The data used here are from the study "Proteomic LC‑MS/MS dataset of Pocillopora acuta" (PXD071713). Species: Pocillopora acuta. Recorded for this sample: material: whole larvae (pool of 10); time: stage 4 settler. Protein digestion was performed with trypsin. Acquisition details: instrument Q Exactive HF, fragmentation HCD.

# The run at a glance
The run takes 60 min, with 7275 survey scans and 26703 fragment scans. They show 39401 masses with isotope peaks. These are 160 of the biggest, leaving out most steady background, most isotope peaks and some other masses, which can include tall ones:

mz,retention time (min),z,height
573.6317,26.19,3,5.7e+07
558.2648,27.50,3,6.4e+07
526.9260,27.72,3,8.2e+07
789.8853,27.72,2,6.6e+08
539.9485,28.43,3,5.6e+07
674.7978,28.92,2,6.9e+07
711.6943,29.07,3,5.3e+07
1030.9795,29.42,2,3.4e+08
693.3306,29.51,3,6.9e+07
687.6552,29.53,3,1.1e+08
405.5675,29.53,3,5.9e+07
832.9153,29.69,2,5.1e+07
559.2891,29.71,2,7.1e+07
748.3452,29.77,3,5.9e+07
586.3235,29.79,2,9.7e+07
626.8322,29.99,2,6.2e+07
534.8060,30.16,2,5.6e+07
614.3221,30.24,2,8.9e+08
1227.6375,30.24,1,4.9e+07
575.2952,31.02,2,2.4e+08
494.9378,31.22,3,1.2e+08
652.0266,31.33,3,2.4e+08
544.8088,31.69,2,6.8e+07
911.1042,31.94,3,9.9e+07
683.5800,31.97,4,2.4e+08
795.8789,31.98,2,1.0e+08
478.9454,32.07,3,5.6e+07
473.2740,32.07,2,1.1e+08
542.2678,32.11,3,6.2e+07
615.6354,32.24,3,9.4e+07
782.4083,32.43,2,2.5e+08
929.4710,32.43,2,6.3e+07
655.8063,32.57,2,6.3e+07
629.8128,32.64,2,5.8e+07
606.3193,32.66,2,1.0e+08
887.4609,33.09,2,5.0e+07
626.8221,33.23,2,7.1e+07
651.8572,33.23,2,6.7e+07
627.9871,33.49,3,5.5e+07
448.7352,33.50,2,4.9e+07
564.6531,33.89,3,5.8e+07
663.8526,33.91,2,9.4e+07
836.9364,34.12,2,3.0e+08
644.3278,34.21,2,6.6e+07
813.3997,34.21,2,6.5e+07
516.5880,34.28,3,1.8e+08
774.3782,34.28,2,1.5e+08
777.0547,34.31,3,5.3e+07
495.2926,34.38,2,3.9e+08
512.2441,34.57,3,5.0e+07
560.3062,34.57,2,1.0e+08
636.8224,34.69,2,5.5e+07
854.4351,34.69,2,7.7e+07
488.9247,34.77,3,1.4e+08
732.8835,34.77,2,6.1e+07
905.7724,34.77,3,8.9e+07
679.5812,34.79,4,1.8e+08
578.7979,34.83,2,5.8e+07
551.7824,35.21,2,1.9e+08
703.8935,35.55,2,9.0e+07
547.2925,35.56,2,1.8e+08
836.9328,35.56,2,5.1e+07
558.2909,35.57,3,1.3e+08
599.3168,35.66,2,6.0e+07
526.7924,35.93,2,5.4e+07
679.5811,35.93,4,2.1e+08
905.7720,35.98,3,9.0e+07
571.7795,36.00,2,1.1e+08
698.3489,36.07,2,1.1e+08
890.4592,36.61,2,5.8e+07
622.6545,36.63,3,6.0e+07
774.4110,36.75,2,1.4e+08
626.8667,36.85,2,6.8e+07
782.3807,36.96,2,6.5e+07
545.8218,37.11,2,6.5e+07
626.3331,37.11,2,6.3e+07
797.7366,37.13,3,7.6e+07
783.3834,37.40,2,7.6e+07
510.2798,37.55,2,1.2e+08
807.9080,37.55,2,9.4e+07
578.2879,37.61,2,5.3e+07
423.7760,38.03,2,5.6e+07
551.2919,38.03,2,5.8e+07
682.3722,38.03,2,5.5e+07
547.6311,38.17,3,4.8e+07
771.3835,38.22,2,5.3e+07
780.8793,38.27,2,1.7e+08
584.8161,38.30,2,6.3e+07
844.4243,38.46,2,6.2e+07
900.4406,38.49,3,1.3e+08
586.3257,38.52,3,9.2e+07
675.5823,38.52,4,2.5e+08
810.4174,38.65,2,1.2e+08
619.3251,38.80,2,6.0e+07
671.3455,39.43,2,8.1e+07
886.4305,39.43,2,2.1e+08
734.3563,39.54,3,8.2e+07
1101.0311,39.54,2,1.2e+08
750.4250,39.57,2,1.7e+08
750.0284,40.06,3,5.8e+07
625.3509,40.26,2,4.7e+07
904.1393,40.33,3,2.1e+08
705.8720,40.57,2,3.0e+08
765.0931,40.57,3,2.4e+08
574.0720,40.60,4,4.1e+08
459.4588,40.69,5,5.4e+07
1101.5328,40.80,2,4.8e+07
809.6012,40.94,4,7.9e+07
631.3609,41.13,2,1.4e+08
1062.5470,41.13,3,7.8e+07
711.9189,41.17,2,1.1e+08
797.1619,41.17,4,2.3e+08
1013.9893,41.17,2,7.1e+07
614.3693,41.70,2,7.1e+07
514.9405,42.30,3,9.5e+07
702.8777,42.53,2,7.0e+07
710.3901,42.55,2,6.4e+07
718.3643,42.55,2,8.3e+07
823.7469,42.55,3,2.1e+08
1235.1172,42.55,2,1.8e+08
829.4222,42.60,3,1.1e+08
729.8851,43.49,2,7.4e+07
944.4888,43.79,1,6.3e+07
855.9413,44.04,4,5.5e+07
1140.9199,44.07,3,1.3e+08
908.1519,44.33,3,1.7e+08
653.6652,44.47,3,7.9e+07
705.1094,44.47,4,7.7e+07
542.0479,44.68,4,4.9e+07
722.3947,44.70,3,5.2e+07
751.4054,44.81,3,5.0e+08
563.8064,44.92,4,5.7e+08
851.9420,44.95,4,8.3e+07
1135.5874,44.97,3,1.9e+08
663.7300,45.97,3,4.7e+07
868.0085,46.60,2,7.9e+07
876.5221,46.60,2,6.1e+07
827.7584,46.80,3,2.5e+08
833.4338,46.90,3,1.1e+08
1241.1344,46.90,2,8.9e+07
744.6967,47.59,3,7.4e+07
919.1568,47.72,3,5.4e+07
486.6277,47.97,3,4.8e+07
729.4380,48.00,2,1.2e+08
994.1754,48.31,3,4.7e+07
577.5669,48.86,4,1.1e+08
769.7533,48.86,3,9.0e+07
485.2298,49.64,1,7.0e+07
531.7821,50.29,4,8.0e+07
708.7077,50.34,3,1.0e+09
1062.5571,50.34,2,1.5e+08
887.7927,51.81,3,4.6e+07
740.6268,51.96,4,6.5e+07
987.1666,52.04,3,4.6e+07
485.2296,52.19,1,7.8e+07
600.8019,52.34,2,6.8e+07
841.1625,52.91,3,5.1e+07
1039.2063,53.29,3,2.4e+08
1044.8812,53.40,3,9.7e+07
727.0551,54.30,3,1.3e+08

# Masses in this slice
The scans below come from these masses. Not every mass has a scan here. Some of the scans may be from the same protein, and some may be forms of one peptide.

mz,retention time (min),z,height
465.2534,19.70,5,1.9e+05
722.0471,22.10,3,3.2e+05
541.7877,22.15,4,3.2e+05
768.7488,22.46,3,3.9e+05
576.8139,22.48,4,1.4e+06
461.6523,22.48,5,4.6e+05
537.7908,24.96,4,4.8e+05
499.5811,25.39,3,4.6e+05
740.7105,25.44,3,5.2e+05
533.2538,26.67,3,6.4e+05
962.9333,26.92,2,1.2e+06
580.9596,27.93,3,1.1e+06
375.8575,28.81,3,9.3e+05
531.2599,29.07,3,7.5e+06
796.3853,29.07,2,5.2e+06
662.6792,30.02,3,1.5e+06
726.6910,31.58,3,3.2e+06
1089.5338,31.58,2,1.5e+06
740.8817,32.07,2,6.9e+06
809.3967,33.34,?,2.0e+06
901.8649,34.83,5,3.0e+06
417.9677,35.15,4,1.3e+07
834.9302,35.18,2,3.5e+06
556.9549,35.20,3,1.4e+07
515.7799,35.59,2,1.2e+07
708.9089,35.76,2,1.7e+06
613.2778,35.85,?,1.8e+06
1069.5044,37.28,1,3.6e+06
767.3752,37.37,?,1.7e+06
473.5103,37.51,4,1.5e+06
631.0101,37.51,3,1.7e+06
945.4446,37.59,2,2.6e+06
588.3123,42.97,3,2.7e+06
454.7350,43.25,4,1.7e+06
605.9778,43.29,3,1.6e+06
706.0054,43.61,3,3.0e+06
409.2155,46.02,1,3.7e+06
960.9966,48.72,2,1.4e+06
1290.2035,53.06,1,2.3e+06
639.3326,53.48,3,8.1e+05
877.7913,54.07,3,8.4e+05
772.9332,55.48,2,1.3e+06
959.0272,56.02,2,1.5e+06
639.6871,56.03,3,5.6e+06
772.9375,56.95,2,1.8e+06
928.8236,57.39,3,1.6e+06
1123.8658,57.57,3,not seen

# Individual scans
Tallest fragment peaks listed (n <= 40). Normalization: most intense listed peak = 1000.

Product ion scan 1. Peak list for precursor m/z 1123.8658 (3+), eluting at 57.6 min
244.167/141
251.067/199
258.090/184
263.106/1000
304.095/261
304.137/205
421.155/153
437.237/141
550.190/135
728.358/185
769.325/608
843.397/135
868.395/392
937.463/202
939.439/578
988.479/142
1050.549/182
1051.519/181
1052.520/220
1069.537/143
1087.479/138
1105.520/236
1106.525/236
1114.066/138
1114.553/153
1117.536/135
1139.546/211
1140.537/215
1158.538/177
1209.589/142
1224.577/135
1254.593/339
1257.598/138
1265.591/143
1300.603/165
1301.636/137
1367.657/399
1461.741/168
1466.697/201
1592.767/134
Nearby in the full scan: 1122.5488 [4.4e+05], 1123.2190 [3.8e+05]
Explained peaks: 769.325 (y6), 939.439 (y8), 1367.657 (y12), 868.395 (y7), 1254.593 (y11), 1052.520 (y9), 1139.546 (y10), 728.358 (b6-H2O), 843.397 (b7-H2O)
First choice: EKM[Oxidation]DLIDLEDEQIDAEVLDSLAVSMDNFR
Estimated confidence: very likely, 90%
From: vesicle-fusing ATPase (pdam_00022400, A0A3M6UGG9, Pocillopora damicornis)

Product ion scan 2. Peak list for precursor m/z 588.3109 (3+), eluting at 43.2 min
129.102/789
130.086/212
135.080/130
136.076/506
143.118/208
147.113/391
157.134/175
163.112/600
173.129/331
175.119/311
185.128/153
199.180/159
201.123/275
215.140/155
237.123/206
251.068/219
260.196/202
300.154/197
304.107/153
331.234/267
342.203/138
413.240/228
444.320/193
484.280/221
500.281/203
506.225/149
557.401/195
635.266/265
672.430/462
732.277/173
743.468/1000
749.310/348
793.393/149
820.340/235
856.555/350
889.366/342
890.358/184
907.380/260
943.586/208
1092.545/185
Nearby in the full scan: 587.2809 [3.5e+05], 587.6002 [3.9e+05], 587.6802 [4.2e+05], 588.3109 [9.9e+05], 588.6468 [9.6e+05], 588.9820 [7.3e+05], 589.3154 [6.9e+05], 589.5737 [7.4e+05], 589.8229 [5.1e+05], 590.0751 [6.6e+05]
Explained peaks: 743.468 (y7), 129.102 (y1-H2O), 672.430 (y6), 147.113 (y1), 856.555 (y8), 749.310 (b6), 889.366 (b8-H2O), 173.129 (internal SL-CO), 201.123 (internal SL), 331.234 (y3), 635.266 (b5), 907.380 (b8), 820.340 (b7), 413.240 (internal LADI), 130.086 (y1-NH3), 943.586 (y9), 260.196 (y2), 300.154 (internal LAD), 557.401 (y5), 444.320 (y4), 890.358 (b8-NH3), 157.134 (internal LA-CO), 732.277 (b6-NH3), 185.128 (internal LA), 506.225 (b4), 342.203 (internal DIL)
First choice: KDDFENASLADILALK
Estimated confidence: near certain, 99%
From: Alpha-actinin (PMEA_00022629, A0AAU9XEW0, Pocillopora meandrina)

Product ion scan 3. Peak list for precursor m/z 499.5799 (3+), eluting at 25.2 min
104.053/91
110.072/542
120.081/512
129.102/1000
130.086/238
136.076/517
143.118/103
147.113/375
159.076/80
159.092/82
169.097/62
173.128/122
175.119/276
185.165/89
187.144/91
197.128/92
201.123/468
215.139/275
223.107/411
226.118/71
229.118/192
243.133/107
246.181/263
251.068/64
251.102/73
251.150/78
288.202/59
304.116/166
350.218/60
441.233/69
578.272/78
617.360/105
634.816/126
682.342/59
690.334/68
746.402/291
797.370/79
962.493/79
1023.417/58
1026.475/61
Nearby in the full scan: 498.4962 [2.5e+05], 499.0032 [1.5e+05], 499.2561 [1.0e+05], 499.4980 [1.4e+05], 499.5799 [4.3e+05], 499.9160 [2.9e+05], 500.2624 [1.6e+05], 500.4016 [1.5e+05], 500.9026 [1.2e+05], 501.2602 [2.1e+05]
Explained peaks: 129.102 (y1-H2O), 120.081 (imm. F), 201.123 (a2), 147.113 (y1), 246.181 (y2), 130.086 (y1-NH3), 229.118 (b2), 634.816 (y10++), 104.053 (imm. M), 962.493 (y8-CH4SO), 578.272 (y9++), 690.334 (y11-H2O++)
First choice: VELEDQFM[Oxidation]KDVK
Estimated confidence: very likely, 90%
From: AB hydrolase-1 domain-containing protein (pdam_00011202, A0A3M6TSH4, Pocillopora damicornis)

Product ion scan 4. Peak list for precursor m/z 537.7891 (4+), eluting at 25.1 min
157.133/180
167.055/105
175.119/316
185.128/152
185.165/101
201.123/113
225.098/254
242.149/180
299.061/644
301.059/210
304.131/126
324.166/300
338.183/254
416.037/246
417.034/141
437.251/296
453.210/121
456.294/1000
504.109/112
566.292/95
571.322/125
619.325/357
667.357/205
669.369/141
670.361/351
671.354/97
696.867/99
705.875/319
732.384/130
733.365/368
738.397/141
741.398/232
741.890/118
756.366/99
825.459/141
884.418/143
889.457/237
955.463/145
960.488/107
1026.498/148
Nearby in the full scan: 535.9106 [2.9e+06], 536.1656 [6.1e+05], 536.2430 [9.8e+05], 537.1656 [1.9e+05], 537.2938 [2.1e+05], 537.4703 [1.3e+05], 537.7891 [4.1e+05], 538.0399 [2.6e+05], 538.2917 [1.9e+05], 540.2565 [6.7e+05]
Explained peaks: 456.294 (y4), 670.361 (y12++), 705.875 (y13++), 175.119 (y1), 324.166 (b3), 437.251 (b4), 225.098 (b2), 741.398 (y14++), 667.357 (b6), 157.133 (internal AL-CO), 185.128 (internal AL), 738.397 (b7), 732.384 (y14-H2O++), 571.322 (y5), 696.867 (y13-H2O++)
First choice: SHVIVMAATNRPNSVDPALR
Estimated confidence: very likely, 90%
From: vesicle-fusing ATPase (pdam_00022400, A0A3M6UGG9, Pocillopora damicornis)

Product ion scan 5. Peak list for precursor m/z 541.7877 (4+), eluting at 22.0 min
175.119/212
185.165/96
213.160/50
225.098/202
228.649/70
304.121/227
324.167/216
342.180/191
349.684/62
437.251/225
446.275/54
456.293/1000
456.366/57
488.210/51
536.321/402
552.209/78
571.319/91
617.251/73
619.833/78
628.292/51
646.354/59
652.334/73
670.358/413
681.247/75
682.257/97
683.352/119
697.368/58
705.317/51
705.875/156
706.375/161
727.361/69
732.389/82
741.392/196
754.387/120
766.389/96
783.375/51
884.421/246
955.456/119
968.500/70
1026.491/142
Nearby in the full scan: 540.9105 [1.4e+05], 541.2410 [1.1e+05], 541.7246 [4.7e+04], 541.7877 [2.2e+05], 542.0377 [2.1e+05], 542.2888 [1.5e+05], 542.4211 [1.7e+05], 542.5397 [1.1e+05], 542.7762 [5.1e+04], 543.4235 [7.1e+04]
Relative to scan 4, this peptide measures about 15.99 Da heavier. The peaks in common include that scan's b3, b4, y1, y4, y5, y12++, y13++ and y14++. Shifted by that mass: that scan's b6 to 683.352, b7 to 754.387.
Explained peaks: 456.293 (y4), 670.358 (y12++), 536.321 (b5), 437.251 (b4), 324.167 (b3), 175.119 (y1), 225.098 (b2), 741.392 (y14++), 342.180 (b6++), 706.375 (y13++ iso1), 705.875 (y13++), 754.387 (b7), 683.352 (b6), 185.165 (internal VI-CO), 571.319 (y5), 732.389 (y14-H2O++), 619.833 (y11++), 228.649 (y4++), 697.368 (y13-NH3++), 213.160 (internal VI)
First choice: SHVIVM[Oxidation]AATNRPNSVDPALR
Estimated confidence: near certain, 99%
From: vesicle-fusing ATPase (pdam_00022400, A0A3M6UGG9, Pocillopora damicornis)

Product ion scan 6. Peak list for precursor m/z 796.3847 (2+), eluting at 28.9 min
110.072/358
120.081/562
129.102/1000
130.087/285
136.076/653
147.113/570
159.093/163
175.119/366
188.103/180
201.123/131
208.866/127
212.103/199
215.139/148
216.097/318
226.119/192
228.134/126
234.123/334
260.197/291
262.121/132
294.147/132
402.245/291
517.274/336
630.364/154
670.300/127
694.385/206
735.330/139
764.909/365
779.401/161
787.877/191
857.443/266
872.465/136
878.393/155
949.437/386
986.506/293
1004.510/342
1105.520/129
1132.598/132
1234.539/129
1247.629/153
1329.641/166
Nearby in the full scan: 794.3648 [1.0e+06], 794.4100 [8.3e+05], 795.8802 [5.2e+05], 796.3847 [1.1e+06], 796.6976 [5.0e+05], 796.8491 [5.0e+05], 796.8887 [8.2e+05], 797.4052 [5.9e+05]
Explained peaks: 129.102 (y1-H2O), 136.076 (imm. Y), 147.113 (y1), 120.081 (imm. F), 1004.510 (y8), 216.097 (b2), 986.506 (y8-H2O), 260.197 (y2), 130.087 (y1-NH3), 857.443 (y7), 787.877 (prec-NH3++), 188.103 (a2), 1247.629 (y10), 735.330 (b6), 1132.598 (y9)
First choice: NTEDKFYYGDVLK
Estimated confidence: near certain, 99%
From: AB hydrolase-1 domain-containing protein (pdam_00011202, A0A3M6TSH4, Pocillopora damicornis)

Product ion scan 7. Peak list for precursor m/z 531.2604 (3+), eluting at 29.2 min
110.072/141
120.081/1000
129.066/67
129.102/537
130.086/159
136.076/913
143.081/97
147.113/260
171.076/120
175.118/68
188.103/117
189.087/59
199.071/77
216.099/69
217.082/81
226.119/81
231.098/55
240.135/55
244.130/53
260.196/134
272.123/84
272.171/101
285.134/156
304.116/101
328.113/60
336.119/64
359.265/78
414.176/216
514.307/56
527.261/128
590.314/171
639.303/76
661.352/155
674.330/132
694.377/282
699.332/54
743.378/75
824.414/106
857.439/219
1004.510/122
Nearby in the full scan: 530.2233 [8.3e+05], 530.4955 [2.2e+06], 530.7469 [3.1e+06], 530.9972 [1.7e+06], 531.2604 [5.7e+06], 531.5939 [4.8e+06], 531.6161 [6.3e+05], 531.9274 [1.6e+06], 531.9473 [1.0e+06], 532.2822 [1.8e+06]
Same neutral mass as scan 6, in a different charge state and at about the same time. The peaks in common include that scan's b2, y1, y2, y7 and y8.
Explained peaks: 120.081 (imm. F), 136.076 (imm. Y), 129.102 (y1-H2O), 694.377 (y6), 147.113 (y1), 857.439 (y7), 130.086 (y1-NH3), 260.196 (y2), 1004.510 (y8), 188.103 (a2), 272.123 (internal GDV), 359.265 (y3), 199.071 (b2-NH3), 216.099 (b2), 336.119 (internal YGD), 328.113 (b3-NH3), 231.098 (internal TE), 244.130 (internal DK)
First choice: NTEDKFYYGDVLK
Estimated confidence: near certain, 99%
From: AB hydrolase-1 domain-containing protein (pdam_00011202, A0A3M6TSH4, Pocillopora damicornis)

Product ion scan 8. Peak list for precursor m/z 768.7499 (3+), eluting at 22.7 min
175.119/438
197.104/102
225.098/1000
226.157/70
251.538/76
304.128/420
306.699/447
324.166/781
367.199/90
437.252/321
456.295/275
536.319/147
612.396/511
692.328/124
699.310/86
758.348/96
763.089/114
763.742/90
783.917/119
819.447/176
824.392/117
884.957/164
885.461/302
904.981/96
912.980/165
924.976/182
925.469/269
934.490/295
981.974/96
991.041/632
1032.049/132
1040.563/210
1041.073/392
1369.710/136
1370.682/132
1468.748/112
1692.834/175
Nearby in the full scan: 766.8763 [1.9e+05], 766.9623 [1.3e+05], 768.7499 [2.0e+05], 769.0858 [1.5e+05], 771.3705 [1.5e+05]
Relative to scan 4, the neutral mass is about 156.10 Da heavier. The peaks in common include that scan's b2, b3, b4 and y1. Shifted by that mass, divided by the ion's charge: scan 4's y4 to 612.396 (y5 here), y13++ to 783.917 (y14++ here), y14++ to 819.447 (y15++ here).
Explained peaks: 225.098 (b2), 324.166 (b3), 991.041 (y18++), 612.396 (y5), 306.699 (y5++), 175.119 (y1), 1041.073 (y19++ iso1), 437.252 (b4), 885.461 (y16++ iso1), 934.490 (y17++), 1040.563 (y19++), 819.447 (y15++), 1692.834 (b16), 884.957 (y16++), 536.319 (b5), 1032.049 (y19-NH3++), 783.917 (y14++), 763.089 (prec-NH3+++), 197.104 (a2)
First choice: SHVIVMAATNRPNSVDPALRR
Estimated confidence: very likely, 90%
From: vesicle-fusing ATPase (pdam_00022400, A0A3M6UGG9, Pocillopora damicornis)

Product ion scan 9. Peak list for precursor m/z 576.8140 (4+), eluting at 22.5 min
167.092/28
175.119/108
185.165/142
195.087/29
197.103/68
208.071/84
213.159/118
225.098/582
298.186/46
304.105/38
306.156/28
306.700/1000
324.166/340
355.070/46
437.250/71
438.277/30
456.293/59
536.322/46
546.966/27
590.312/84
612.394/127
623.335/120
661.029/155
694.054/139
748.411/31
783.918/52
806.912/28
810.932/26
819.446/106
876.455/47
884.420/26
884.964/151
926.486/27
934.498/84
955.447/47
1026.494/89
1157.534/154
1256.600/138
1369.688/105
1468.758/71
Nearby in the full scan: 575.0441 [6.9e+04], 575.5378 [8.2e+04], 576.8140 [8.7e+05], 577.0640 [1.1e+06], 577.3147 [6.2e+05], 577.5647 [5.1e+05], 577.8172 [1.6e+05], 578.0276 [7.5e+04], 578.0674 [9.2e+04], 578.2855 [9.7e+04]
The same neutral mass as scan 8, at another charge and at about the same time. Recurring here: that scan's b5, y1, y5, y5++, y14++, y15++, y16++ and y17++.
Explained peaks: 306.700 (y5++), 225.098 (b2), 324.166 (b3), 661.029 (y18+++), 884.964 (y16++), 185.165 (internal VI-CO), 694.054 (y19+++), 612.394 (y5), 623.335 (y17+++), 213.159 (internal VI), 175.119 (y1), 819.446 (y15++), 590.312 (y16+++), 934.498 (y17++), 437.250 (b4), 197.103 (a2), 783.918 (y14++), 876.455 (y16-NH3++), 536.322 (b5), 298.186 (y5-NH3++), 748.411 (y13++), 306.156 (b3-H2O), 810.932 (y15-NH3++)
First choice: SHVIVMAATNRPNSVDPALRR
Estimated confidence: very likely, 90%
From: vesicle-fusing ATPase (pdam_00022400, A0A3M6UGG9, Pocillopora damicornis)

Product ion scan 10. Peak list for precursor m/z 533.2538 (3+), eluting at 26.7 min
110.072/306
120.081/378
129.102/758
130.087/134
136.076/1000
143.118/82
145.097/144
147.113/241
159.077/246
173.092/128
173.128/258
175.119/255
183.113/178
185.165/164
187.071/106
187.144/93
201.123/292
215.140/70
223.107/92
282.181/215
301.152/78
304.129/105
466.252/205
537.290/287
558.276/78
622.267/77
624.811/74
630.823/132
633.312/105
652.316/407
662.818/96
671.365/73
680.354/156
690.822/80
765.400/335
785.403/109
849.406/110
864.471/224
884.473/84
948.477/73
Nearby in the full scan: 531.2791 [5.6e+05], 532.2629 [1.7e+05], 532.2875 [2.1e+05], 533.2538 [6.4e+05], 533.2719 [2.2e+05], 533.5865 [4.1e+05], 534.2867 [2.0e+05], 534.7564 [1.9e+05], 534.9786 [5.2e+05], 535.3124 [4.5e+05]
Explained peaks: 136.076 (imm. Y), 110.072 (imm. H), 175.119 (y1), 159.077 (a2), 849.406 (y6), 785.403 (y6-CH4SO), 187.071 (b2), 884.473 (y7-CH4SO), 558.276 (y4-CH4SO), 301.152 (internal SGGV), 624.811 (y11++), 671.365 (y5-CH4SO), 948.477 (y7)
First choice: DAYSGGVVNLYHM[Oxidation]R
Estimated confidence: very likely, 90%
From: Proteasome subunit beta (pdam_00017010, A0A3M6V300, Pocillopora damicornis)

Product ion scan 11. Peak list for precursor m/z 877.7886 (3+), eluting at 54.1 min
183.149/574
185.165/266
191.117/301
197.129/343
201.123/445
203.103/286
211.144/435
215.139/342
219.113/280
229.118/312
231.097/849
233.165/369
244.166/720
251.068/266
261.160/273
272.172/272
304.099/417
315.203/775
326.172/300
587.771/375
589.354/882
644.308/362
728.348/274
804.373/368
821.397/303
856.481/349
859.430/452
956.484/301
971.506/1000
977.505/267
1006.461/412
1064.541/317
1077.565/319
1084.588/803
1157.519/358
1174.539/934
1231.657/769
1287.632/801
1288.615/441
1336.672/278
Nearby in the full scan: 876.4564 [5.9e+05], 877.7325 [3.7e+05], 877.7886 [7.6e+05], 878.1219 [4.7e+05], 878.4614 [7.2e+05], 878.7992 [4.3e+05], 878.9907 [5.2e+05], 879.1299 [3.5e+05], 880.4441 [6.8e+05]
Explained peaks: 971.506 (y9), 1174.539 (b11), 1084.588 (y10), 1287.632 (b12), 315.203 (y3), 1231.657 (y11), 244.166 (y2), 201.123 (internal ID-CO), 587.771 (b11++), 233.165 (internal IF-CO), 1157.519 (b11-NH3), 856.481 (y8), 229.118 (internal ID), 191.117 (a2), 219.113 (b2), 261.160 (internal IF)
First choice: AFEEAEKNSPAIIFIDEIDAIAPK
Estimated confidence: very likely, 90%
From: vesicle-fusing ATPase (pdam_00022400, A0A3M6UGG9, Pocillopora damicornis)

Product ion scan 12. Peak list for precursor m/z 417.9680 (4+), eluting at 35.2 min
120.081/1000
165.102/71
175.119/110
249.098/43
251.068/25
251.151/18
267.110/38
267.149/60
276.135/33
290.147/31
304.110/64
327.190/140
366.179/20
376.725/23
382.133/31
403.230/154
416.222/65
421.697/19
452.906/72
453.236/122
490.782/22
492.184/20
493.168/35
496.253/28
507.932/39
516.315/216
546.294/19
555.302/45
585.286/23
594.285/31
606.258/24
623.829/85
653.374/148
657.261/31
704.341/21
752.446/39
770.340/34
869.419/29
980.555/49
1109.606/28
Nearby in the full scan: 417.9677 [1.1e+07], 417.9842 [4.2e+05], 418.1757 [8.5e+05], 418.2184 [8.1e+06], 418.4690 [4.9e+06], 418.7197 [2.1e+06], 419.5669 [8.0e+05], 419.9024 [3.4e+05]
Explained peaks: 120.081 (imm. F), 516.315 (y4), 403.230 (y3), 653.374 (y5), 327.190 (y5++), 175.119 (y1), 623.829 (y10++), 416.222 (y10+++), 267.149 (a2), 980.555 (y8), 555.302 (y9++), 249.098 (internal HE-H2O), 752.446 (y6), 507.932 (y12+++), 267.110 (internal HE), 276.135 (internal FQ), 290.147 (y2), 1109.606 (y9), 376.725 (y6++), 490.782 (y8++), 546.294 (y9-H2O++), 251.151 (internal HL)
First choice: FFQHEDIVHLLDR
Estimated confidence: near certain, 99%
From: AB hydrolase-1 domain-containing protein (pdam_00011202, A0A3M6TSH4, Pocillopora damicornis)

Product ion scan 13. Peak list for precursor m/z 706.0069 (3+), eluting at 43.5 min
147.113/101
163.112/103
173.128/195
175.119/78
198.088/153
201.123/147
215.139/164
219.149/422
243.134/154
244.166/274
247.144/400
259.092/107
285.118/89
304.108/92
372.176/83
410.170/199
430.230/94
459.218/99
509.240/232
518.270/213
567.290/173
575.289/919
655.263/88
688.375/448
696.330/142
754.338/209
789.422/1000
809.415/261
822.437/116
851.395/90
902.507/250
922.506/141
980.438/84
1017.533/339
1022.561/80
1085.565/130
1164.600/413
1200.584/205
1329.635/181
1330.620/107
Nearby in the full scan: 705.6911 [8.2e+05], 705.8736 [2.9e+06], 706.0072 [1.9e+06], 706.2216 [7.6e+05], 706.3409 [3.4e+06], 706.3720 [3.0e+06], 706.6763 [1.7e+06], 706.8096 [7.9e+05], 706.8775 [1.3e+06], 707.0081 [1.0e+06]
Explained peaks: 244.166 (y2), 809.415 (y7), 1200.584 (y10), 1329.635 (y11), 567.290 (y5), 198.088 (b3-H2O), 696.330 (y6), 922.506 (y8), 1085.565 (y9), 147.113 (y1), 430.230 (y4), 285.118 (b4-H2O), 372.176 (internal LEE)
First choice: GSASLEELEDYILEHGEPK
Estimated confidence: near certain, 99%
From: Xylose isomerase (pdam_00008864, A0A3M6TK47, Pocillopora damicornis)

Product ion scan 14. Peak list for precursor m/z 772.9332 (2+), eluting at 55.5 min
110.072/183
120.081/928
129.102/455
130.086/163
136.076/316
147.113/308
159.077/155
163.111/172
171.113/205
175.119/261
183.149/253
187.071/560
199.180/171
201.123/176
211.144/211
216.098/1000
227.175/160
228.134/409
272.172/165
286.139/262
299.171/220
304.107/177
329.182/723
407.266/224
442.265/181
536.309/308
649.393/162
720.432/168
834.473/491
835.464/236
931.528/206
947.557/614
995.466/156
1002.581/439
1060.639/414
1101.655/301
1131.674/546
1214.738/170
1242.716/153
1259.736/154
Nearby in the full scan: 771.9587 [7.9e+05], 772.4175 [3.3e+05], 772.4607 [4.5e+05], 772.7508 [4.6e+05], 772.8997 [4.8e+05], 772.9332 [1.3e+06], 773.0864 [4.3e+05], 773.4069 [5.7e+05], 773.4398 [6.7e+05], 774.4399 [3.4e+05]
Explained peaks: 120.081 (imm. F), 947.557 (y8), 187.071 (b2), 1131.674 (y10), 834.473 (y7), 129.102 (y1-H2O), 1060.639 (y9), 228.134 (internal VQ), 147.113 (y1), 536.309 (y4), 286.139 (b3), 407.266 (y3), 299.171 (internal VQA), 199.180 (internal LL-CO), 720.432 (y6), 130.086 (y1-NH3), 649.393 (y5), 227.175 (internal LL), 159.077 (a2), 1259.736 (y11), 1242.716 (y11-NH3)
First choice: GEVQALLNAIEFLK
Estimated confidence: very likely, 90%
From: PROP1-like PPR domain-containing protein (PMEA_00026803, A0AAU9XN12, Pocillopora meandrina)
Probable second peptide in the scan: SQLLVATLQELLSK, 2+, precursor 771.96. Ions: 216.098 (b2), 329.182 (b3), 442.265 (b4), 1002.581 (y9), 1101.655 (y10), 1214.738 (y11)

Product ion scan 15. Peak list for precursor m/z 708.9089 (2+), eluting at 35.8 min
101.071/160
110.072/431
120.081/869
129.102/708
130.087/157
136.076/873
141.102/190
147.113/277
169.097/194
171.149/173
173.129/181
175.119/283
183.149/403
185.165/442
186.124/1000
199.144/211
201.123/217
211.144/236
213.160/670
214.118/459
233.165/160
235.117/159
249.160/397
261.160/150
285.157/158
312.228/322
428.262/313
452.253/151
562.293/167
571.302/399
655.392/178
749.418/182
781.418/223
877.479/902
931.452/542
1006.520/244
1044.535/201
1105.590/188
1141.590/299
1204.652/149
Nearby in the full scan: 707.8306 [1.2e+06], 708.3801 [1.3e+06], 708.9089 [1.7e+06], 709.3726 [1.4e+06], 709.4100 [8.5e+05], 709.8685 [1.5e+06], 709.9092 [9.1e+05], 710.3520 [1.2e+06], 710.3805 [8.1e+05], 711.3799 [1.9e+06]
Explained peaks: 877.479 (y9), 120.081 (imm. F), 129.102 (y1-H2O), 213.160 (b2), 185.165 (a2), 312.228 (b3), 147.113 (y1), 1006.520 (y10), 1105.590 (y11), 130.087 (y1-NH3), 452.253 (y4), 1204.652 (y12)
First choice: LVVVEPGISAASFK
Estimated confidence: very likely, 90%
From: AB hydrolase-1 domain-containing protein (pdam_00011202, A0A3M6TSH4, Pocillopora damicornis)

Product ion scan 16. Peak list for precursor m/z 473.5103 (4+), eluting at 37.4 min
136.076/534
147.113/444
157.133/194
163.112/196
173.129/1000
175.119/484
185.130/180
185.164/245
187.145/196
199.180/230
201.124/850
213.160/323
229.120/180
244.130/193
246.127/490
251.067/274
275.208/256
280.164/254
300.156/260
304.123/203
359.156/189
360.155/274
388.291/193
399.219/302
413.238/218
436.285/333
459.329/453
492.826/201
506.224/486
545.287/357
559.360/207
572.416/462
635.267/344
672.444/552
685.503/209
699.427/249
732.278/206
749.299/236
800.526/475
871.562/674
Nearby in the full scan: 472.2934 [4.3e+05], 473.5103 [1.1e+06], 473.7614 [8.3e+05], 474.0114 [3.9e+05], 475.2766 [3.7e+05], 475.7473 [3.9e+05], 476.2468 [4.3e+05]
Compared with scan 2, the neutral mass is about 128.10 Da heavier. Recurring here: that scan's b4, b5 and y1. Shifted by that mass: scan 2's y2 to 388.291 (y3 here), y3 to 459.329 (y4 here), y4 to 572.416 (y5 here), y5 to 685.503 (y6 here), y6 to 800.526 (y7 here).
Explained peaks: 871.562 (y8), 506.224 (b4), 800.526 (y7), 572.416 (y5), 459.329 (y4), 147.113 (y1), 635.267 (b5), 436.285 (y8++), 300.156 (internal LAD), 275.208 (y2), 413.238 (internal LADI), 685.503 (y6), 732.278 (b6-NH3), 492.826 (y9++), 244.130 (b2), 388.291 (y3), 359.156 (b3)
First choice: KDDFENASLADILALKK
Estimated confidence: near certain, 99%
From: Alpha-actinin (PMEA_00022629, A0AAU9XEW0, Pocillopora meandrina)

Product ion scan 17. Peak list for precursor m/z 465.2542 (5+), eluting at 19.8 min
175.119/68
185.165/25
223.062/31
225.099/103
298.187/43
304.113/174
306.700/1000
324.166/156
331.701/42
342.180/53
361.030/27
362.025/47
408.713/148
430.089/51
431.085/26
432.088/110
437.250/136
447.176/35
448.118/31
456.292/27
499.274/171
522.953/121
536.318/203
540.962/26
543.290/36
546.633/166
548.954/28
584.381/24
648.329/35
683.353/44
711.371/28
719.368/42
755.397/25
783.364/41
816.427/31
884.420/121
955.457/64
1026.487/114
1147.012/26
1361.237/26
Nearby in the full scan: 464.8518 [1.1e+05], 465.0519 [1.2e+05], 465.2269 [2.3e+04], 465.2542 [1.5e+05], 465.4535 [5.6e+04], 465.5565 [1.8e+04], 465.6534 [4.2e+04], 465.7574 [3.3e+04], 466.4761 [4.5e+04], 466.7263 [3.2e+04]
Explained peaks: 306.700 (y5++), 536.318 (b5), 499.274 (y13+++), 546.633 (y15+++), 324.166 (b3), 437.250 (b4), 522.953 (y14+++), 225.099 (b2), 175.119 (y1), 342.180 (b6++), 683.353 (b6), 298.187 (y5-NH3++)
First choice: SHVIVM[Oxidation]AATNRPNSVDPALRR isolated at M+2
Estimated confidence: very likely, 85%
Close rivals: something unlisted [long shot, 15%]
From: vesicle-fusing ATPase (pdam_00022400, A0A3M6UGG9, Pocillopora damicornis)

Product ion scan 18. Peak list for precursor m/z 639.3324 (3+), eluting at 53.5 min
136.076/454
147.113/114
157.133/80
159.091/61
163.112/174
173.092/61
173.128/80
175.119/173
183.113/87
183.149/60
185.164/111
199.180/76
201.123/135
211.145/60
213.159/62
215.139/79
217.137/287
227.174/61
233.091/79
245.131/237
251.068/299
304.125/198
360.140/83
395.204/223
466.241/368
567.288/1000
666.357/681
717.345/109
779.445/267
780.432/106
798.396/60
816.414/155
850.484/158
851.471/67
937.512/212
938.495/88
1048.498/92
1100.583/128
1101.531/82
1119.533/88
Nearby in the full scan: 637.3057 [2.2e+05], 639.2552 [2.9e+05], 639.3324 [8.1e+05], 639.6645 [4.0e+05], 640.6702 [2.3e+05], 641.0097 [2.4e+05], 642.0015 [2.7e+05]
Explained peaks: 567.288 (y5), 666.357 (y6), 136.076 (imm. Y), 466.241 (y4), 217.137 (a2), 779.445 (y7), 245.131 (b2), 395.204 (y3), 937.512 (y9), 175.119 (y1), 850.484 (y8), 816.414 (b7), 201.123 (internal VT), 1100.583 (y10), 185.164 (internal LV-CO), 717.345 (b6), 1048.498 (b9-H2O), 1119.533 (b10-H2O), 183.113 (internal VT-H2O), 360.140 (internal TEE), 173.128 (internal VT-CO), 215.139 (internal LT), 199.180 (internal LL-CO), 213.159 (internal LV), 173.092 (internal TA), 227.174 (internal LL), 798.396 (b7-H2O)
First choice: MLLTEEVYSALVTAYGR
Estimated confidence: near certain, 99%
From: PROP1-like PPR domain-containing protein (PMEA_00026803, A0AAU9XN12, Pocillopora meandrina)

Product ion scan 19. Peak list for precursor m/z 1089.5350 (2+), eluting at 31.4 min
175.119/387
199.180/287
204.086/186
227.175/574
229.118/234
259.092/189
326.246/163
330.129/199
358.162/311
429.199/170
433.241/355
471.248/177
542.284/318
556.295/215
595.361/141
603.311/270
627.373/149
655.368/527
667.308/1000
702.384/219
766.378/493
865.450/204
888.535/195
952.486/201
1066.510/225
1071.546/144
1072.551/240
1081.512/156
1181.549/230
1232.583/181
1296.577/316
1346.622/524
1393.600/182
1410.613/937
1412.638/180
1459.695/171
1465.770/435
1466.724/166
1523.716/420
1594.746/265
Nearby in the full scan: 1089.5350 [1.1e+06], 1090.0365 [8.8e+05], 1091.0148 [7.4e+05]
Explained peaks: 667.308 (y6), 1410.613 (y13), 227.175 (b2), 655.368 (b6), 1346.622 (y13-CH4SO), 766.378 (y7), 1523.716 (y14), 433.241 (y4), 1296.577 (y12), 358.162 (internal VEE), 199.180 (a2), 603.311 (y6-CH4SO), 1594.746 (y15), 229.118 (internal VE), 1181.549 (y11), 1066.510 (y10), 702.384 (y7-CH4SO), 865.450 (y8), 952.486 (y9), 330.129 (internal EEA), 259.092 (internal EE), 1393.600 (y13-NH3), 1232.583 (y12-CH4SO), 471.248 (internal LVEE), 429.199 (internal VEEA), 326.246 (b3), 627.373 (a6)
First choice: LLVEEAINDDNSVVSM[Oxidation]SQAK
Estimated confidence: near certain, 99%
From: vesicle-fusing ATPase (pdam_00022400, A0A3M6UGG9, Pocillopora damicornis)

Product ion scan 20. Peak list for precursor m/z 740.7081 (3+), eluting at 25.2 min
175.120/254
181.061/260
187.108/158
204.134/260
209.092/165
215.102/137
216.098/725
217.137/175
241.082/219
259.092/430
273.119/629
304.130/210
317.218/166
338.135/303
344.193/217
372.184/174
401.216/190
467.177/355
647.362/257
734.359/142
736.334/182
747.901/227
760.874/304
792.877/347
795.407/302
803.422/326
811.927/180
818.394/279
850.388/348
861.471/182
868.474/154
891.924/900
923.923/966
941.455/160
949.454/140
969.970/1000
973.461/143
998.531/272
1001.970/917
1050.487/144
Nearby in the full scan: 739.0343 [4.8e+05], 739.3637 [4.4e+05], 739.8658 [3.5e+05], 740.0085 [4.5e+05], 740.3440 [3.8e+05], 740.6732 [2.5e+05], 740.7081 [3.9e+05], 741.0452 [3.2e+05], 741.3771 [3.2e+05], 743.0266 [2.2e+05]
Explained peaks: 216.098 (internal SGA), 467.177 (b4-H2O), 803.422 (y16-NH3++), 338.135 (b3-H2O), 998.531 (y10), 204.134 (y2), 647.362 (y13++), 747.901 (y15++), 861.471 (y9), 811.927 (y16++), 317.218 (y3), 209.092 (b2-H2O), 187.108 (y2-NH3), 868.474 (y17++)
First choice: EPEEIQNSPVVHTESGAVIGK
Estimated confidence: very likely, 90%
From: Carboxylesterase type B domain-containing protein (pdam_00023486, A0A3M6V235, Pocillopora damicornis)

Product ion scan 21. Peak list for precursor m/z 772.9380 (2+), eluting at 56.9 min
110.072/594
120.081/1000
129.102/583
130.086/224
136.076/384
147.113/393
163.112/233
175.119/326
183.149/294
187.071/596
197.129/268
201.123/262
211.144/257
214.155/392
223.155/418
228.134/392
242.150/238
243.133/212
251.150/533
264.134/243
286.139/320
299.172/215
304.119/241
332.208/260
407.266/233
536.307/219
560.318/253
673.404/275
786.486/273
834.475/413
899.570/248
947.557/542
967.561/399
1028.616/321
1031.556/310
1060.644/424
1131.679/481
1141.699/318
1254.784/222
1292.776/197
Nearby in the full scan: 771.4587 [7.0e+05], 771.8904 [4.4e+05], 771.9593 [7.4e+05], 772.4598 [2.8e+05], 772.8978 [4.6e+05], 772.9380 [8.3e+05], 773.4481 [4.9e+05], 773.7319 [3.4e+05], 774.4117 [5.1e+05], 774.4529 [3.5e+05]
The same precursor as scan 14. Shared peaks include that scan's b3, y1, y3, y4, y7, y8, y9 and y10.
Explained peaks: 120.081 (imm. F), 187.071 (b2), 129.102 (y1-H2O), 947.557 (y8), 1131.679 (y10), 1060.644 (y9), 834.475 (y7), 147.113 (y1), 286.139 (b3), 407.266 (y3), 130.086 (y1-NH3), 536.307 (y4), 299.172 (internal VQA)
First choice: GEVQALLNAIEFLK
Estimated confidence: near certain, 99%
From: PROP1-like PPR domain-containing protein (PMEA_00026803, A0AAU9XN12, Pocillopora meandrina)

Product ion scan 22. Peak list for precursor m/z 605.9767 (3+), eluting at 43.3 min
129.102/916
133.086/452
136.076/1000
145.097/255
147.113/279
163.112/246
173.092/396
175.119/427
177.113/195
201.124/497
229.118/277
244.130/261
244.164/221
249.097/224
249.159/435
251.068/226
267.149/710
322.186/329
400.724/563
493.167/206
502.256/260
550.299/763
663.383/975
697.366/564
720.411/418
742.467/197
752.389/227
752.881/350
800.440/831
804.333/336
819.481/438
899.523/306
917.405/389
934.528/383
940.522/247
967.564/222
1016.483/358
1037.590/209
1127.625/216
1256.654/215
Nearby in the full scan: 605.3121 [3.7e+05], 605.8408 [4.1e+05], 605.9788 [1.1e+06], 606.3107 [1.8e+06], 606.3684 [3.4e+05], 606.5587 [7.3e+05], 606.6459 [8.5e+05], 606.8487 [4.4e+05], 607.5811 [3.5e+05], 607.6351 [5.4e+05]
Relative to scan 12, this peptide measures about 147.07 Da heavier. Shifted by that mass, divided by the ion's charge: scan 12's y1 to 322.186 (y2 here), y3 to 550.299 (y4 here), y4 to 663.383 (y5 here), y5 to 800.440 (y6 here), y5++ to 400.724 (y6++ here).
Explained peaks: 663.383 (y5), 800.440 (y6), 550.299 (y4), 267.149 (a2), 697.366 (y11++), 400.724 (y6++), 201.124 (internal DI-CO), 917.405 (b7), 1016.483 (b8), 752.881 (y12-NH3++), 804.333 (b6), 322.186 (y2), 229.118 (internal DI), 752.389 (y12-H2O++), 1127.625 (y9), 1256.654 (y10)
First choice: FFQHEDIVHLLDRF
Estimated confidence: near certain, 99%
From: AB hydrolase-1 domain-containing protein (pdam_00011202, A0A3M6TSH4, Pocillopora damicornis)

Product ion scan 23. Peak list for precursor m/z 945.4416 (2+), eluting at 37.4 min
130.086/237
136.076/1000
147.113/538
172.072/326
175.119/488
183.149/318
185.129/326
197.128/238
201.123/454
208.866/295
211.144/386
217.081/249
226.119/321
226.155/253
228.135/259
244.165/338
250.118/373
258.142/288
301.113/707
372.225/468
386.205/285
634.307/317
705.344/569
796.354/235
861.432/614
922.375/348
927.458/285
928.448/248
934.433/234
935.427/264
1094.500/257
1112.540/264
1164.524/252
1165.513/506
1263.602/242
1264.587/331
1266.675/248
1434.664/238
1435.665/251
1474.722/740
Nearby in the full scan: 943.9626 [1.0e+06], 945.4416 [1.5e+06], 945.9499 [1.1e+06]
Explained peaks: none
First choice: no peptide assigned

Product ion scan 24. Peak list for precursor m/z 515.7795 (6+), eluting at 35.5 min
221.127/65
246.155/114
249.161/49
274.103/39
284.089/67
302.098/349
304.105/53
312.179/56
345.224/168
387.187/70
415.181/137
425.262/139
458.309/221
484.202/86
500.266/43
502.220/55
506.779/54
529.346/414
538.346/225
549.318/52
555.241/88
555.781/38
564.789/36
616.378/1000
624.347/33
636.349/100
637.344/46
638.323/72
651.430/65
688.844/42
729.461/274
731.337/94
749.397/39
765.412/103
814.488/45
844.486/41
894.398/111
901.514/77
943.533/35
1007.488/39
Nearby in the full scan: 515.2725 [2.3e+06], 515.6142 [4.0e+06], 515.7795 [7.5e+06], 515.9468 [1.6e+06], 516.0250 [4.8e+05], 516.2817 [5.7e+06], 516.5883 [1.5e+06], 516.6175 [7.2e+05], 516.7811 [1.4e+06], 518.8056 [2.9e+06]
Explained peaks: none
First choice: unknown

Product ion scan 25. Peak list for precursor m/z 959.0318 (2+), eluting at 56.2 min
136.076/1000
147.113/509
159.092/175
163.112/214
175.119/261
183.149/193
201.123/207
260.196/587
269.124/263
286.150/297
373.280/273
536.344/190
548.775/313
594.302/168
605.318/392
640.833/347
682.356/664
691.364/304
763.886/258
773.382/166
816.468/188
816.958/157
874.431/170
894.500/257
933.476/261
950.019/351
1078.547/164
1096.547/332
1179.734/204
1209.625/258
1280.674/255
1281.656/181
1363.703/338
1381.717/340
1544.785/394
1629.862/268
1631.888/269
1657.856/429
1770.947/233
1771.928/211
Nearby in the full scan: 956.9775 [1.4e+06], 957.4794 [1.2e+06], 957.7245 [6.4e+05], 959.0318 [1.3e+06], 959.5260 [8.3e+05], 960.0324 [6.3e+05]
Explained peaks: 136.076 (imm. Y), 682.356 (b12-H2O++), 260.196 (y2), 147.113 (y1), 1657.856 (b14), 1544.785 (b13), 605.318 (b10++), 950.019 (prec-H2O++), 640.833 (b11++), 1381.717 (b12), 1363.703 (b12-H2O), 1096.547 (b9), 548.775 (b9++), 691.364 (b6), 286.150 (b2), 373.280 (y3), 1631.888 (y14), 1629.862 (a14), 269.124 (b2-NH3), 933.476 (b8), 763.886 (b13-H2O++), 1209.625 (b10), 894.500 (y15++), 1280.674 (b11), 1770.947 (b15), 536.344 (y4), 816.468 (y14++), 594.302 (b5), 1078.547 (b9-H2O)
First choice: ERPPNPIEYLATYLLK
Estimated confidence: near certain, 99%
From: Haloacid dehalogenase-like hydrolase domain-containing protein 3 (pdam_00022297, A0A3M6TEJ9, Pocillopora damicornis)

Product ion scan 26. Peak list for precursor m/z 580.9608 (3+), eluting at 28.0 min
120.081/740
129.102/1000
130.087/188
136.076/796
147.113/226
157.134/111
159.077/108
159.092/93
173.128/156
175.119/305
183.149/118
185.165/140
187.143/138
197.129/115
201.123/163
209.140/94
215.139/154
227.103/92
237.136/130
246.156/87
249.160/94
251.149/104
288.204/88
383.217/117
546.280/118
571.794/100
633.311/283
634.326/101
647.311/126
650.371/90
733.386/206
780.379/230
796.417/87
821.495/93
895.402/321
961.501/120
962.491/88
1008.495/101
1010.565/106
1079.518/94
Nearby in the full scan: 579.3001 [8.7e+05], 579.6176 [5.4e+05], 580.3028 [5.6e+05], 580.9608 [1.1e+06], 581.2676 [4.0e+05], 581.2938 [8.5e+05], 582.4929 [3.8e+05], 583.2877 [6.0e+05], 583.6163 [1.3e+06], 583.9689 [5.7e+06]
Explained peaks: 136.076 (imm. Y), 120.081 (imm. F), 895.402 (y7), 175.119 (y1), 633.311 (y5), 780.379 (y6), 733.386 (b6), 961.501 (b8), 546.280 (y4), 383.217 (y3), 1008.495 (y8), 1079.518 (y9), 246.156 (y2)
First choice: KLYEQALDFSYHAR
Estimated confidence: near certain, 99%
From: PROP1-like PPR domain-containing protein (PMEA_00026803, A0AAU9XN12, Pocillopora meandrina)

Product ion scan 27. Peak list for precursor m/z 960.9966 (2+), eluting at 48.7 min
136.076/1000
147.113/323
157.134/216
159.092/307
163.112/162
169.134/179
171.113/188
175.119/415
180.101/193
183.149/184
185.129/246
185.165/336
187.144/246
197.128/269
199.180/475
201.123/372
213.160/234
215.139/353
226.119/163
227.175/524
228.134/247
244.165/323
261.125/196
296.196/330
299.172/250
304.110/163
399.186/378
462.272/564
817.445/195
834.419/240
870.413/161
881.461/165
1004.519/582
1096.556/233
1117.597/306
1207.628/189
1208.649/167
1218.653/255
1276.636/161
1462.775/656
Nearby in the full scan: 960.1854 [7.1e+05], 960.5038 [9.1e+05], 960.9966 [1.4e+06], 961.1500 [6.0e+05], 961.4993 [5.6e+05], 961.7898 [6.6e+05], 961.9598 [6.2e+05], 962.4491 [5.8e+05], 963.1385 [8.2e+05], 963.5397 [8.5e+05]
Explained peaks: 1462.775 (y13), 1004.519 (y9), 175.119 (y1), 1117.597 (y10), 1218.653 (y11), 299.172 (b3), 185.129 (b2), 834.419 (y7), 157.134 (a2)
First choice: AINC[Carbamidomethyl]PFTLGLSLVEC[Carbamidomethyl]AR
Estimated confidence: very likely, 90%
From: Carboxylesterase type B domain-containing protein (pdam_00023486, A0A3M6V235, Pocillopora damicornis)

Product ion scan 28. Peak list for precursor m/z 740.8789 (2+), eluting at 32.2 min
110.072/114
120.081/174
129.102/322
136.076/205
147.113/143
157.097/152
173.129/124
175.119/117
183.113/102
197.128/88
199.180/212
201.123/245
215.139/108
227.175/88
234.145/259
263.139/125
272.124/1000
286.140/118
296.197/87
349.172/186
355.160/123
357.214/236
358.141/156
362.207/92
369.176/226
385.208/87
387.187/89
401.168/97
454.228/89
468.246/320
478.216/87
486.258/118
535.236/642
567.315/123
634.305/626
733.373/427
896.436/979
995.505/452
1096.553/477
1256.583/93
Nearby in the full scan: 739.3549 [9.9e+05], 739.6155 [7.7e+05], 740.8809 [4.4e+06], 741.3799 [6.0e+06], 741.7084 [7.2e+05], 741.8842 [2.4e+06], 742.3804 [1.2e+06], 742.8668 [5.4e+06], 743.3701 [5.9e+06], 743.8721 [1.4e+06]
Explained peaks: 272.124 (b3), 896.436 (y8), 535.236 (y5), 634.305 (y6), 1096.553 (y10), 995.505 (y9), 733.373 (y7), 129.102 (a2), 468.246 (b5-H2O), 234.145 (y2), 201.123 (internal TV), 357.214 (a4), 136.076 (imm. Y), 349.172 (y3), 157.097 (b2), 147.113 (y1), 263.139 (internal VY), 173.129 (internal TV-CO), 567.315 (b6-H2O), 286.140 (internal GDL), 486.258 (b5), 215.139 (internal LT), 183.113 (internal TV-H2O), 401.168 (internal VGED), 362.207 (internal VYV), 387.187 (internal GDLT), 197.128 (internal LT-H2O), 385.208 (b4), 478.216 (y4)
First choice: VGDLTVYVVGEDSK
Estimated confidence: near certain, 99%
From: AB hydrolase-1 domain-containing protein (pdam_00011202, A0A3M6TSH4, Pocillopora damicornis)

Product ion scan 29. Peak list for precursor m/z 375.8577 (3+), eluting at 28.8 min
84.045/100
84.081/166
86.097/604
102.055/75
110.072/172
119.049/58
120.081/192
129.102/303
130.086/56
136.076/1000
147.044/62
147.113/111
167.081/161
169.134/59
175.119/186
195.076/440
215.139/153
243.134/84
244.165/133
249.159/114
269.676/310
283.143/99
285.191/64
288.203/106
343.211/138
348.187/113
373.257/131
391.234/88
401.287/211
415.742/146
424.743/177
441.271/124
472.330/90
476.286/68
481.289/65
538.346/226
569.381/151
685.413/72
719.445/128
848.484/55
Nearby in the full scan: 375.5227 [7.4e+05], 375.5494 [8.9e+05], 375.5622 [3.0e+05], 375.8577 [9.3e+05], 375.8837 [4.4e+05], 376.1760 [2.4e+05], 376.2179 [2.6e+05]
Explained peaks: 136.076 (imm. Y), 86.097 (imm. L/I), 269.676 (y4++), 538.346 (y4), 401.287 (y3), 120.081 (imm. F), 175.119 (y1), 424.743 (y6++), 110.072 (imm. H), 343.211 (y5++), 288.203 (y2), 84.045 (imm. E-H2O), 102.055 (a1), 685.413 (y5), 848.484 (y6)
First choice: EM[Oxidation]YFHLIR isolated at M+1
Estimated confidence: near certain, 99%
From: PROP1-like PPR domain-containing protein (PMEA_00026803, A0AAU9XN12, Pocillopora meandrina)

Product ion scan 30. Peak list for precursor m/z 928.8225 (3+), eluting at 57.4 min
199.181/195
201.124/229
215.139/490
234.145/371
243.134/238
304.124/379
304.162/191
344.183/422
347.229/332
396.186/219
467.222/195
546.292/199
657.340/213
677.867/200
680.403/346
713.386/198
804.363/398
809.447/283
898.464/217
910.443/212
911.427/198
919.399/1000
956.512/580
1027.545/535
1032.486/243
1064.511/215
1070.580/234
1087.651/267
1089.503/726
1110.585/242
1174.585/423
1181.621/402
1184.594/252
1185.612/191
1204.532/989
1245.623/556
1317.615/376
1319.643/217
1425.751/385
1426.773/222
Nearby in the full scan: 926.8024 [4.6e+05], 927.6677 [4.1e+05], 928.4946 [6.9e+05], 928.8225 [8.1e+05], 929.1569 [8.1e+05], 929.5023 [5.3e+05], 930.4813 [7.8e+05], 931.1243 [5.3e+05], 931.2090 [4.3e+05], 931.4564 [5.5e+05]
Explained peaks: 956.512 (y8), 1245.623 (y11), 1027.545 (y9), 215.139 (b2), 1174.585 (y10), 344.183 (b3), 1181.621 (y11-CH4SO), 1425.751 (b14), 234.145 (y2), 680.403 (y6), 347.229 (y3), 809.447 (y7), 1184.594 (b11), 1110.585 (y10-CH4SO), 243.134 (internal IE), 1070.580 (b10), 201.124 (internal LS), 898.464 (y17-NH3++), 657.340 (b6), 677.867 (b13++), 713.386 (b14++)
First choice: TIELAEKEGVNLGAIAM[Oxidation]AFEGYILSK isolated at M+1
Estimated confidence: near certain, 99%
From: PROP1-like PPR domain-containing protein (PMEA_00026803, A0AAU9XN12, Pocillopora meandrina)

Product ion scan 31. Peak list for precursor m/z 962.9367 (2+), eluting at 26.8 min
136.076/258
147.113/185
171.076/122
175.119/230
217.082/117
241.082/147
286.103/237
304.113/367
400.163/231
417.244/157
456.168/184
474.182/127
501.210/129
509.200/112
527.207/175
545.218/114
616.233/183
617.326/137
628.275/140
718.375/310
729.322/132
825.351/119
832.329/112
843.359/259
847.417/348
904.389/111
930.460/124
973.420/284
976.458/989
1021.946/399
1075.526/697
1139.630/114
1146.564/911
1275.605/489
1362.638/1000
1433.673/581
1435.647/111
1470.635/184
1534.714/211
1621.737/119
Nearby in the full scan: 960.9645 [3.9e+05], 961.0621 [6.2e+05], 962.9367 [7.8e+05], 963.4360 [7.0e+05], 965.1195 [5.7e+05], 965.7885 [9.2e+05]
Explained peaks: 1362.638 (y12), 976.458 (y8), 1146.564 (y10), 1075.526 (y9), 1433.673 (y13), 1275.605 (y11), 304.113 (b3), 847.417 (y7), 718.375 (y6), 286.103 (b3-H2O), 175.119 (y1), 1534.714 (y14), 417.244 (y3), 617.326 (y5), 474.182 (b5-H2O), 217.082 (internal SE), 545.218 (b6-H2O), 832.329 (b9-H2O)
First choice: SSESTASEAVEETAEIER
Estimated confidence: near certain, 99%
From: PROP1-like PPR domain-containing protein (PMEA_00026803, A0AAU9XN12, Pocillopora meandrina)

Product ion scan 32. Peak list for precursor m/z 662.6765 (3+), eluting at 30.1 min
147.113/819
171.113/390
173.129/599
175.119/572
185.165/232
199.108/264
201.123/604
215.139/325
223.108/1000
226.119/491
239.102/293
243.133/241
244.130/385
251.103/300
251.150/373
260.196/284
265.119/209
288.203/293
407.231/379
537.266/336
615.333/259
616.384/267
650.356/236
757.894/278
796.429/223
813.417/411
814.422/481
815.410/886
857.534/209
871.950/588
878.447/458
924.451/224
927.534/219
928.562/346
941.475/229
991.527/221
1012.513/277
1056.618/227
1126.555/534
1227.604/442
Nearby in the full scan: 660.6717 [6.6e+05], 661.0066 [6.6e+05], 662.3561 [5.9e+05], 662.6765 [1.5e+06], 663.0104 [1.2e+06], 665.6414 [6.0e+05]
Explained peaks: 815.410 (y15++), 147.113 (y1), 871.950 (y16++), 226.119 (b2-H2O), 244.130 (b2), 260.196 (y2), 757.894 (y14++), 615.333 (y11++)
First choice: DKIDVADDRADNALDVLK
Estimated confidence: very likely, 90%
From: Uncharacterized protein (pdam_00008389, A0A3M6TB25, Pocillopora damicornis)

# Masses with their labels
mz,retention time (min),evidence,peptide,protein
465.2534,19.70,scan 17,SHVIVM[Oxidation]AATNRPNSVDPALRR isolated at M+2,vesicle-fusing ATPase (A0A3M6UGG9)
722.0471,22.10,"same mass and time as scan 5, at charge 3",SHVIVM[Oxidation]AATNRPNSVDPALR,vesicle-fusing ATPase (A0A3M6UGG9)
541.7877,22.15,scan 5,SHVIVM[Oxidation]AATNRPNSVDPALR,vesicle-fusing ATPase (A0A3M6UGG9)
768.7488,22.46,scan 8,SHVIVMAATNRPNSVDPALRR,vesicle-fusing ATPase (A0A3M6UGG9)
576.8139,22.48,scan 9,SHVIVMAATNRPNSVDPALRR,vesicle-fusing ATPase (A0A3M6UGG9)
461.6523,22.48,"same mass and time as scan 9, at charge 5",SHVIVMAATNRPNSVDPALRR,vesicle-fusing ATPase (A0A3M6UGG9)
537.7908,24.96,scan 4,SHVIVMAATNRPNSVDPALR,vesicle-fusing ATPase (A0A3M6UGG9)
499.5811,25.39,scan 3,VELEDQFM[Oxidation]KDVK,AB hydrolase-1 domain-containing protein (A0A3M6TSH4)
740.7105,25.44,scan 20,EPEEIQNSPVVHTESGAVIGK,Carboxylesterase type B domain-containing protein (A0A3M6V235)
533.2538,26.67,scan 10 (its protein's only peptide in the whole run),DAYSGGVVNLYHM[Oxidation]R,Proteasome subunit beta (A0A3M6V300) (rests on one peptide)
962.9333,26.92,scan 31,SSESTASEAVEETAEIER,PROP1-like PPR domain-containing protein (A0AAU9XN12)
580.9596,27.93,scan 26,KLYEQALDFSYHAR,PROP1-like PPR domain-containing protein (A0AAU9XN12)
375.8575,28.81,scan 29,EM[Oxidation]YFHLIR isolated at M+1,PROP1-like PPR domain-containing protein (A0AAU9XN12)
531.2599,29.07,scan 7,NTEDKFYYGDVLK,AB hydrolase-1 domain-containing protein (A0A3M6TSH4)
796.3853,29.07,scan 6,NTEDKFYYGDVLK,AB hydrolase-1 domain-containing protein (A0A3M6TSH4)
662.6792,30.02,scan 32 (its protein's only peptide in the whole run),DKIDVADDRADNALDVLK,Uncharacterized protein (A0A3M6TB25) (rests on one peptide)
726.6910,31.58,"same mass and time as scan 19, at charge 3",LLVEEAINDDNSVVSM[Oxidation]SQAK,vesicle-fusing ATPase (A0A3M6UGG9)
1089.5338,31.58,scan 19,LLVEEAINDDNSVVSM[Oxidation]SQAK,vesicle-fusing ATPase (A0A3M6UGG9)
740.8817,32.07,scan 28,VGDLTVYVVGEDSK,AB hydrolase-1 domain-containing protein (A0A3M6TSH4)
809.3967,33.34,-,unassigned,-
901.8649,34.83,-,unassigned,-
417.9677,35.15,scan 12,FFQHEDIVHLLDR,AB hydrolase-1 domain-containing protein (A0A3M6TSH4)
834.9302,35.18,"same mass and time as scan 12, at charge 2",FFQHEDIVHLLDR,AB hydrolase-1 domain-containing protein (A0A3M6TSH4)
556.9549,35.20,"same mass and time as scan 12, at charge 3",FFQHEDIVHLLDR,AB hydrolase-1 domain-containing protein (A0A3M6TSH4)
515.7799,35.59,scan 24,unassigned,-
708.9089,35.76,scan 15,LVVVEPGISAASFK,AB hydrolase-1 domain-containing protein (A0A3M6TSH4)
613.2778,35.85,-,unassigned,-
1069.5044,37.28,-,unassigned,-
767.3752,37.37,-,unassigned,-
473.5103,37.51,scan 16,KDDFENASLADILALKK,Alpha-actinin (A0AAU9XEW0)
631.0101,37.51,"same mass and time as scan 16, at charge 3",KDDFENASLADILALKK,Alpha-actinin (A0AAU9XEW0)
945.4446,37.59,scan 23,unassigned,-
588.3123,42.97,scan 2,KDDFENASLADILALK,Alpha-actinin (A0AAU9XEW0)
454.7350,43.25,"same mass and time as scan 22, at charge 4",FFQHEDIVHLLDRF,AB hydrolase-1 domain-containing protein (A0A3M6TSH4)
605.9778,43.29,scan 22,FFQHEDIVHLLDRF,AB hydrolase-1 domain-containing protein (A0A3M6TSH4)
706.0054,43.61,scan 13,GSASLEELEDYILEHGEPK,Xylose isomerase (A0A3M6TK47)
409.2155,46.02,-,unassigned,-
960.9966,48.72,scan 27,AINC[Carbamidomethyl]PFTLGLSLVEC[Carbamidomethyl]AR,Carboxylesterase type B domain-containing protein (A0A3M6V235)
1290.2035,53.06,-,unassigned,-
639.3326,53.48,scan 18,MLLTEEVYSALVTAYGR,PROP1-like PPR domain-containing protein (A0AAU9XN12)
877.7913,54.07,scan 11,AFEEAEKNSPAIIFIDEIDAIAPK,vesicle-fusing ATPase (A0A3M6UGG9)
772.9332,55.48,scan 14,GEVQALLNAIEFLK,PROP1-like PPR domain-containing protein (A0AAU9XN12)
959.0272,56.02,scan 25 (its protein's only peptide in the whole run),ERPPNPIEYLATYLLK,Haloacid dehalogenase-like hydrolase domain-containing protein 3 (A0A3M6TEJ9) (rests on one peptide)
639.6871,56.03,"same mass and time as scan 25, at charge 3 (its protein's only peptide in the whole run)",ERPPNPIEYLATYLLK,Haloacid dehalogenase-like hydrolase domain-containing protein 3 (A0A3M6TEJ9) (rests on one peptide)
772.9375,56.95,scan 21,GEVQALLNAIEFLK,PROP1-like PPR domain-containing protein (A0AAU9XN12)
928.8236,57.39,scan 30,TIELAEKEGVNLGAIAM[Oxidation]AFEGYILSK isolated at M+1,PROP1-like PPR domain-containing protein (A0AAU9XN12)
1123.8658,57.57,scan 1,EKM[Oxidation]DLIDLEDEQIDAEVLDSLAVSMDNFR,vesicle-fusing ATPase (A0A3M6UGG9)

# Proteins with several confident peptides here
- Scans 1, 4, 5, 8, 9, 11, 17 and 19: 5 peptides of vesicle-fusing ATPase (pdam_00022400, A0A3M6UGG9, Pocillopora damicornis). These scans cover residues 21-40, 284-307, 334-354 and 420-448 of its 808 residues.
- Scans 2 and 16: 2 peptides of Alpha-actinin (PMEA_00022629, A0AAU9XEW0, Pocillopora meandrina). These scans cover residues 416-432 of its 882 residues.
- Scans 3, 6, 7, 12, 15, 22 and 28: 6 peptides of AB hydrolase-1 domain-containing protein (pdam_00011202, A0A3M6TSH4, Pocillopora damicornis). These scans cover residues 14-27, 59-72, 144-157, 196-207 and 256-268 of its 335 residues.
- Scans 14, 18, 21, 26, 29, 30 and 31: 6 peptides of PROP1-like PPR domain-containing protein (PMEA_00026803, A0AAU9XN12, Pocillopora meandrina). These scans cover residues 54-71, 236-252, 419-432, 542-567, 968-981 and 989-996 of its 1097 residues.
- Scans 20 and 27: 2 peptides of Carboxylesterase type B domain-containing protein (pdam_00023486, A0A3M6V235, Pocillopora damicornis). These scans cover residues 23-43 and 270-286 of its 1508 residues.